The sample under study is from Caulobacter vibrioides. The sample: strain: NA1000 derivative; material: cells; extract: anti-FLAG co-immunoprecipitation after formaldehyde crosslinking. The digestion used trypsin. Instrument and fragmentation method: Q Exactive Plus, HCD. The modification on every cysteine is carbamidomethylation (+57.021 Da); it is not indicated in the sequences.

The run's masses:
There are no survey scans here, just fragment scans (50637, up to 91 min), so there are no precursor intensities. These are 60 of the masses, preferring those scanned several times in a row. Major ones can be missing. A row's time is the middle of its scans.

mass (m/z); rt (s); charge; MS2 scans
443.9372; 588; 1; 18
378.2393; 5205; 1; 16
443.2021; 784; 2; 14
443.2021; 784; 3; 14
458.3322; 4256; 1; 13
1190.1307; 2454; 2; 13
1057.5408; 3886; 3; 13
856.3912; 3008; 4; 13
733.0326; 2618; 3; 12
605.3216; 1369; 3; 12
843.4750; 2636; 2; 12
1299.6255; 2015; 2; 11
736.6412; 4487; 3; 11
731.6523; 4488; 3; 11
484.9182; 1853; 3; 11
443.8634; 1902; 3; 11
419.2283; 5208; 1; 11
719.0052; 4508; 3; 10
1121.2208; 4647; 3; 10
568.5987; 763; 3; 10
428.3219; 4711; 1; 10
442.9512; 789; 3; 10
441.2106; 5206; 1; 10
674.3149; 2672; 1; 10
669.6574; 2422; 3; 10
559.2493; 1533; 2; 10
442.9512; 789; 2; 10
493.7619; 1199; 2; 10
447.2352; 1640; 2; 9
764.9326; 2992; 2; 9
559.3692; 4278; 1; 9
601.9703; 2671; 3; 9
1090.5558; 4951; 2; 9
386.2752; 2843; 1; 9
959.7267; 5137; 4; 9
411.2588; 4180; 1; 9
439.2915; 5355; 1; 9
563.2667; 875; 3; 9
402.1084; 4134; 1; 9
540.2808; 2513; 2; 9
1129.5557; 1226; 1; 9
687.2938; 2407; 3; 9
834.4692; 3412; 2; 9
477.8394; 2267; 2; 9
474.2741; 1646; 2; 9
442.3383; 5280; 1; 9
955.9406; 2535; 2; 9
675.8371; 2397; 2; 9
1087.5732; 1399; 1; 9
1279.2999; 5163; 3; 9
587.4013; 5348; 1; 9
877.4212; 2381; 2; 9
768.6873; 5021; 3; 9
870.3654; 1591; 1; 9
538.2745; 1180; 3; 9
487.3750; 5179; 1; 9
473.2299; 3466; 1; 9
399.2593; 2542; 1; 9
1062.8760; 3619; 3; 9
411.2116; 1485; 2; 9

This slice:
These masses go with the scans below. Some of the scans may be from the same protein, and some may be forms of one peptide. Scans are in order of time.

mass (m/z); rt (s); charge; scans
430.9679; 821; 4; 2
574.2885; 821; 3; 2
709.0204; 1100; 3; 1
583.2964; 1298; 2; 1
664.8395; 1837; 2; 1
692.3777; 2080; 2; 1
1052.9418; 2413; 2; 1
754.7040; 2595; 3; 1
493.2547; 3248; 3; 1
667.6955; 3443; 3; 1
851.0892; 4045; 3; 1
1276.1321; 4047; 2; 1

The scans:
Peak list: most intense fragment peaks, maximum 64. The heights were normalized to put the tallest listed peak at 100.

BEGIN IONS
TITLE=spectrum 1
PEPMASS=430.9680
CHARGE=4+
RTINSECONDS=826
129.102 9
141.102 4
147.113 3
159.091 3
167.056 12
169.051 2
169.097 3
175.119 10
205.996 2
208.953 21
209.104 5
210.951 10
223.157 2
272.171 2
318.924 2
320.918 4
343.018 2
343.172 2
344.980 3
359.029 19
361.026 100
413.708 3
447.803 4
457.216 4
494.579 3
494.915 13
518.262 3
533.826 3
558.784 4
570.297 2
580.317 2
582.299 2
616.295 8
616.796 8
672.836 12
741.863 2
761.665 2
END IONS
Fragment matches: a2 at 141.102, b2 at 169.097, y1 at 175.119, y11^3 at 494.579, y12^3 at 518.262, y8^2 at 558.784, y9^2 at 616.295, y9^2 iso1 at 616.796, y10^2 at 672.836
Ranking:
1. APAHIDQHRDYLER (confident, 99%)
From: Holdfast glycosyl transferase family 2 protein HfsL (hfsL, A0A0H3C8V6)

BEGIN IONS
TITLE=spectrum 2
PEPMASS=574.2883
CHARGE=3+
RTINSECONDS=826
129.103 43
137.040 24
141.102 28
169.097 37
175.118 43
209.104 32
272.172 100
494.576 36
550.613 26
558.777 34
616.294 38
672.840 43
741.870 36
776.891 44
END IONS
The same neutral mass as scan 1, in a different charge state and at about the same time. Shared peaks include scan 1's b2, y1, y8^2, y9^2, y10^2 and y11^3.
Fragment matches: a2 at 141.102, b2 at 169.097, y1 at 175.118, int AH at 209.104, y11^3 at 494.576, y13^3 at 550.613, y8^2 at 558.777, y9^2 at 616.294, y10^2 at 672.840, y12^2 at 776.891
Ranking:
1. APAHIDQHRDYLER (probable, 90%)
From: Holdfast glycosyl transferase family 2 protein HfsL (hfsL, A0A0H3C8V6)

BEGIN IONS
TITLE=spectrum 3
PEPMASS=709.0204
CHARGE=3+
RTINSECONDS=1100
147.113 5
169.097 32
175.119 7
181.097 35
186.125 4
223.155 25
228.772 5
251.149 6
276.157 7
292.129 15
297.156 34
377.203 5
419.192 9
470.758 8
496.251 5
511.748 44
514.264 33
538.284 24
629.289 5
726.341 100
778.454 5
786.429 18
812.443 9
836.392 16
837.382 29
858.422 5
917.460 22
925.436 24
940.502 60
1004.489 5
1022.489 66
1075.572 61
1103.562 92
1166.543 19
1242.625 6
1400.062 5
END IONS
Fragment matches: y1 at 147.113, int PA at 169.097, y2 at 276.157, b2 at 292.129, int PAQ at 297.156, y3 at 377.203, y7-17^2 at 419.192, b9^2 at 470.758, y4-18 at 496.251, y9^2 at 511.748, y4 at 514.264, y5 at 629.289, y6 at 726.341, b7 at 786.429, y7-18 at 836.392, y7-17 at 837.382, y17^2 at 917.460, y8 at 925.436, b9 at 940.502, y9-18 at 1004.489, y9 at 1022.489, a10 at 1075.572, b10 at 1103.562
Ranking:
1. YQGIRPAPGYPAQPDHTEK (confident, 99%)
From: Methionine synthase (CCNA_02221, A0A0H3CA50)

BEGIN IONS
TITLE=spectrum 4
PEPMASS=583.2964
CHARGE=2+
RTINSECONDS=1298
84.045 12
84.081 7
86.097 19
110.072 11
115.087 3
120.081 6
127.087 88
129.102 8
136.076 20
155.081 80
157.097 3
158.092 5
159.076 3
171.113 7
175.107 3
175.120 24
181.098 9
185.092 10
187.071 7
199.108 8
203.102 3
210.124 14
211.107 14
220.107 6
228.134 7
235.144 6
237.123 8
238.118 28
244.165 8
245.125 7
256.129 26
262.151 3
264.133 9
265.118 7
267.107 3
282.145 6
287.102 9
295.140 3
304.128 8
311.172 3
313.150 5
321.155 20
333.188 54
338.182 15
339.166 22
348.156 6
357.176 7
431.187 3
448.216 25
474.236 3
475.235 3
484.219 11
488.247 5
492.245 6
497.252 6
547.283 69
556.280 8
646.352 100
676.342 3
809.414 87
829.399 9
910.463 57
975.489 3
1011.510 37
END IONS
Fragment matches: a2 at 127.087, Imm-Y at 136.076, b2 at 155.081, y1-17 at 158.092, int AS at 159.076, int PT-28 at 171.113, int TT-28 at 175.107, y1 at 175.120, int PT-18 at 181.098, int TT-18 at 185.092, int DA at 187.071, int PT at 199.108, int TT at 203.102, a3 at 228.134, int TY-28 at 237.123, b3-18 at 238.118, y2-17 at 245.125, b3 at 256.129, y2 at 262.151, int TY at 265.118, y3 at 333.188, b4-18 at 339.166, b4 at 357.176, y4-17 at 431.187, y4 at 448.216, y9-18^2 at 497.252, y5 at 547.283, y6 at 646.352, y7 at 809.414, y8 at 910.463, y9 at 1011.510
Ranking:
1. GPTTYVVDASR (confident, 99%)
From: Methionine synthase (CCNA_02221, A0A0H3CA50)

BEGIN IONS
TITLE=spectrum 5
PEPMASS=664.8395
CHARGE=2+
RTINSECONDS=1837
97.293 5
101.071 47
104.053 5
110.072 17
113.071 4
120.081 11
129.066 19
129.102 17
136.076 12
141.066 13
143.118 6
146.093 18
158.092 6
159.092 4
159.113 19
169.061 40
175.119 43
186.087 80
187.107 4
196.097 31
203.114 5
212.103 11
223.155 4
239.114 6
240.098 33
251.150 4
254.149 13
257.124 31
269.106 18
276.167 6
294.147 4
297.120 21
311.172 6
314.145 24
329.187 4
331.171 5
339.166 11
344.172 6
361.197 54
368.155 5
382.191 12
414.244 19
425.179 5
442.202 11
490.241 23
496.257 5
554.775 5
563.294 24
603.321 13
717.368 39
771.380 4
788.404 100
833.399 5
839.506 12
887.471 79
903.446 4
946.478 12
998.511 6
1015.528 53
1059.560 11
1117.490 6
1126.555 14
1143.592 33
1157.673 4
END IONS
Fragment matches: Imm-Q at 101.071, a2 at 158.092, Imm-W at 159.092, b2-17 at 169.061, y1 at 175.119, b2 at 186.087, int QQ at 257.124, b3-17 at 297.120, b3 at 314.145, y2-17 at 344.172, y2 at 361.197, b4-17 at 425.179, b4 at 442.202, y3 at 490.241, y9-18^2 at 563.294, y4 at 603.321, y5 at 717.368, y6-17 at 771.380, y6 at 788.404, y7 at 887.471, y8-17 at 998.511, y8 at 1015.528, y9-17 at 1126.555, y9 at 1143.592
Ranking:
1. GQQQVANLEWR (confident, 99%)
From: Methionine synthase (CCNA_02221, A0A0H3CA50)

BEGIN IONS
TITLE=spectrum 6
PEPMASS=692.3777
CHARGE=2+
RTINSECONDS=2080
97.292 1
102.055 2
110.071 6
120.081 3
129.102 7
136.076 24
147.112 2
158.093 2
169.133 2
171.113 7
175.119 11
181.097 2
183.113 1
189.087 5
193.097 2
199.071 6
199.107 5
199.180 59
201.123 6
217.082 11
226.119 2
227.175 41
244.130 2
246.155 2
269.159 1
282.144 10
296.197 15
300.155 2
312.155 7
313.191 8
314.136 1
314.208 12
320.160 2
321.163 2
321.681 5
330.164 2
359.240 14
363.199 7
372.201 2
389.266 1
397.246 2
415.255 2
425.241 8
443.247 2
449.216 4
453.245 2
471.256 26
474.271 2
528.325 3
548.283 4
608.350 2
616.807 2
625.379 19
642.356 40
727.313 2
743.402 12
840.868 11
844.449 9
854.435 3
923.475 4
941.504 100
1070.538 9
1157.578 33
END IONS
Fragment matches: Imm-E at 102.055, y1-17 at 158.093, int PT-28 at 171.113, y1 at 175.119, int PT-18 at 181.097, int LS-18 at 183.113, int SE-28 at 189.087, int SE-18 at 199.071, int PT at 199.107, a2 at 199.180, int LS at 201.123, int SE at 217.082, b2 at 227.175, y2 at 246.155, int PTT-18 at 282.144, b3-18 at 296.197, int PTT at 300.155, int LSE-18 at 312.155, int SEP at 314.136, b3 at 314.208, y6^2 at 321.681, int LSE at 330.164, y3 at 359.240, y7-18^2 at 363.199, y7^2 at 372.201, a4 at 415.255, b4-18 at 425.241, b4 at 443.247, y9^2 at 471.256, y4 at 474.271, y6 at 642.356, y7 at 743.402, y8 at 844.449, y9 at 941.504, y10 at 1070.538, y11 at 1157.578
Ranking:
1. LLSEPTTPADLAR (confident, 99%)
From: DUF885 domain-containing protein (CCNA_03382, A0A0H3CCY9)

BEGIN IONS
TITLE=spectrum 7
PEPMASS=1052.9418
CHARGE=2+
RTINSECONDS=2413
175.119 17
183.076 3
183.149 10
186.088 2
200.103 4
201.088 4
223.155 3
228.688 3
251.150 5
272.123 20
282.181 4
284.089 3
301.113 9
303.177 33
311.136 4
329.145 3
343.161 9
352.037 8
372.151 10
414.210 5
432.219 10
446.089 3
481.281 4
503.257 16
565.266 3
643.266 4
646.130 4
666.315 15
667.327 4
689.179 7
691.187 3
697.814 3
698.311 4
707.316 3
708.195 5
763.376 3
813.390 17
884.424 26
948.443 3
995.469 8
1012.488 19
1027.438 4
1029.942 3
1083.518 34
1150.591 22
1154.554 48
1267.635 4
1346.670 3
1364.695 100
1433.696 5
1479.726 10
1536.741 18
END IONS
Fragment matches: no ion series assigned
Ranking: not identified

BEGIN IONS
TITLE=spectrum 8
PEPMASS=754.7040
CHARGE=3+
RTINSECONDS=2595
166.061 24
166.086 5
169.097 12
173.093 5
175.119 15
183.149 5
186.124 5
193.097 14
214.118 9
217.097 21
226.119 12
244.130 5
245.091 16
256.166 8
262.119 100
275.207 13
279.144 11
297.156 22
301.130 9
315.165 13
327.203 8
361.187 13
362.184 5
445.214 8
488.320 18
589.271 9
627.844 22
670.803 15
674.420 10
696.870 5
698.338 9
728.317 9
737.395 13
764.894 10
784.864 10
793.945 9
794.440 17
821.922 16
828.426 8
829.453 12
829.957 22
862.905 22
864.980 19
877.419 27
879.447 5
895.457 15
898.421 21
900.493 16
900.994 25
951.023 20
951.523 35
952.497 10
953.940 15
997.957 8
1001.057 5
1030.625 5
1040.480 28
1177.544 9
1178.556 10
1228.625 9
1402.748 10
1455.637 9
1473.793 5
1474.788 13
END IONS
Fragment matches: y1 at 175.119, int GPA at 226.119, int PAQ at 297.156, y4 at 488.320, y10^2 at 589.271, y11^2 at 670.803, y12^2 at 728.317, y13^2 at 784.864, y15^2 at 862.905, y8 at 877.419, y16^2 at 898.421, y17-17^2 at 953.940, y18^2 at 997.957, y9 at 1040.480, y10 at 1177.544, y10 iso1 at 1178.556, y12 at 1455.637
Ranking:
1. IGPAQAGVIDYHYGCGDSLIR (confident, 99%)
From: Holdfast glycosyl transferase family 2 protein HfsL (hfsL, A0A0H3C8V6)
Likely also present: FNVTAAALAEENDLKSGAAIKK, 3+, precursor 754.41. Ions: b2 at 262.119, y2 at 275.207, b3 at 361.187, y7 at 674.420, y10 at 1030.625, y13 at 1402.748, y14 at 1473.793

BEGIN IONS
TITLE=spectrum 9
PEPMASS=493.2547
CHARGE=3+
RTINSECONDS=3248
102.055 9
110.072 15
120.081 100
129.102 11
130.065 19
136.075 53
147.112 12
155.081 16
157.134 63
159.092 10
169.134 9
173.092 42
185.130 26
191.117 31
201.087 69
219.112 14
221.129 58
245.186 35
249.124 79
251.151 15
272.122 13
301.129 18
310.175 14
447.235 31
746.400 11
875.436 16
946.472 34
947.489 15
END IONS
Fragment matches: Imm-E at 102.055, Imm-H at 110.072, Imm-F at 120.081, y1-18 at 129.102, Imm-Y at 136.075, y1 at 147.112, a2 at 157.134, Imm-W at 159.092, int AE-28 at 173.092, b2 at 185.130, int AF-28 at 191.117, int AE at 201.087, int AF at 219.112, int LH at 251.151, int AEA at 272.122, int HY at 301.129, y2 at 310.175, y3 at 447.235, y5 at 746.400, y6 at 875.436, y7 at 946.472
Ranking:
1. LAEAFAEWLHYK (confident, 99%)
From: Methionine synthase (CCNA_02221, A0A0H3CA50)

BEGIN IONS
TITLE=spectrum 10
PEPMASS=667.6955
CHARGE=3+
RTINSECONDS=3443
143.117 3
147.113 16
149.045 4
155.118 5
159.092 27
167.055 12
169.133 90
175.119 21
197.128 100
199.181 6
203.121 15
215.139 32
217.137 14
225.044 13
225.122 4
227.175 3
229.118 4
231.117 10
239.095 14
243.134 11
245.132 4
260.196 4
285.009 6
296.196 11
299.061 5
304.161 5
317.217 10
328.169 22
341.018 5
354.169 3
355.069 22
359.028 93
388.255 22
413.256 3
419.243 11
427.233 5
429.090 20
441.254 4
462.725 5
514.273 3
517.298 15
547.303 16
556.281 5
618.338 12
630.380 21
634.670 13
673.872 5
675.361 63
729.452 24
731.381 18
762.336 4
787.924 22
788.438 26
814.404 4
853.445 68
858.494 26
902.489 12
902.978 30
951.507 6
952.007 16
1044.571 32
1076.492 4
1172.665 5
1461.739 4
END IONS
Fragment matches: y1 at 147.113, Imm-W at 159.092, a2 at 169.133, b2 at 197.128, int VM-28 at 203.121, int IE-28 at 215.139, int MI-28 at 217.137, int IE-18 at 225.122, int ID at 229.118, int VM at 231.117, int IE at 243.134, int MI at 245.132, y2 at 260.196, b3 at 296.196, y3 at 317.217, int PVM at 328.169, y4 at 388.255, b4 at 427.233, int PVMI at 441.254, y9-17^2 at 514.273, y5 at 517.298, int PVMID at 556.281, y6 at 630.380, y17^3 at 634.670, y12^2 at 673.872, y7 at 729.452, y13^2 at 731.381, y14^2 at 787.924, y15^2 at 853.445, y8 at 858.494, y16^2 at 902.978, y17^2 at 951.507, y9 at 1044.571, y10 at 1172.665, y13 at 1461.739
Ranking:
1. VPVMIDSSKWEVIEAGLK (confident, 99%)
From: Methionine synthase (CCNA_02221, A0A0H3CA50)

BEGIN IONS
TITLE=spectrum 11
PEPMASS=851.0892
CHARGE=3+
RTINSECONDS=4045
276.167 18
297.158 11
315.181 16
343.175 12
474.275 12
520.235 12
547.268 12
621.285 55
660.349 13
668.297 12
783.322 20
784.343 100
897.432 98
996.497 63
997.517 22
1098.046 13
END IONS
Fragment matches: y2 at 276.167, int PAQ at 297.158, b5 at 474.275, y4 at 520.235, y5 at 621.285, b6 at 660.349, y6 at 784.343, y7 at 897.432, y8 at 996.497
Ranking:
1. GVIGFWPAQAQGDDIVLYTDETR (probable, 90%)
From: Methionine synthase (CCNA_02221, A0A0H3CA50)

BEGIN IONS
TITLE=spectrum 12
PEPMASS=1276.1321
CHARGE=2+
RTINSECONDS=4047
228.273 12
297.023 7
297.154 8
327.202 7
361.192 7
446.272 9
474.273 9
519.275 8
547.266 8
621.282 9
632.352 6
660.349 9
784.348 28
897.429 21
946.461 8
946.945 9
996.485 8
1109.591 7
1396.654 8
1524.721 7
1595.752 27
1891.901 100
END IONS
The same neutral mass as scan 11, in a different charge state and at about the same time. Shared peaks include scan 11's b5, b6, y5, y6 and y7.
Fragment matches: int PAQ at 297.154, b4 at 327.202, a5 at 446.272, b5 at 474.273, y5 at 621.282, a6 at 632.352, b6 at 660.349, y6 at 784.348, y7 at 897.429, y17^2 at 946.461, y9 at 1109.591, y12 at 1396.654, y13 at 1524.721, y14 at 1595.752, y17 at 1891.901
Ranking:
1. GVIGFWPAQAQGDDIVLYTDETR (confident, 99%)
From: Methionine synthase (CCNA_02221, A0A0H3CA50)

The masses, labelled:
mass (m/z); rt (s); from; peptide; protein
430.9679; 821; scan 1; APAHIDQHRDYLER; hfsL
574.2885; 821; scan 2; APAHIDQHRDYLER; hfsL
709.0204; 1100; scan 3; YQGIRPAPGYPAQPDHTEK; Methionine synthase (A0A0H3CA50)
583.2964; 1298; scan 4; GPTTYVVDASR; Methionine synthase (A0A0H3CA50)
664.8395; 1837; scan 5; GQQQVANLEWR; Methionine synthase (A0A0H3CA50)
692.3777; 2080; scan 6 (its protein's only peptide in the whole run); LLSEPTTPADLAR; DUF885 domain-containing protein (A0A0H3CCY9) (rests on one peptide)
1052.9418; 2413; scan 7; unknown; -
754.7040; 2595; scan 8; IGPAQAGVIDYHYGCGDSLIR; hfsL
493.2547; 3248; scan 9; LAEAFAEWLHYK; Methionine synthase (A0A0H3CA50)
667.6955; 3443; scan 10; VPVMIDSSKWEVIEAGLK; Methionine synthase (A0A0H3CA50)
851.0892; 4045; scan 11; GVIGFWPAQAQGDDIVLYTDETR; Methionine synthase (A0A0H3CA50)
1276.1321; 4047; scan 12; GVIGFWPAQAQGDDIVLYTDETR; Methionine synthase (A0A0H3CA50)

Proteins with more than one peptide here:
- Scans 1, 2 and 8: 2 peptides of Holdfast glycosyl transferase family 2 protein HfsL (hfsL, A0A0H3C8V6). These scans cover residues 126-139 and 144-164 of its 306 residues.
- Scans 3, 4, 5, 9, 10, 11 and 12: 6 peptides of Methionine synthase (CCNA_02221, A0A0H3CA50). These scans cover residues 82-99, 301-311, 511-521, 656-678, 759-770 and 794-812 of its 899 residues.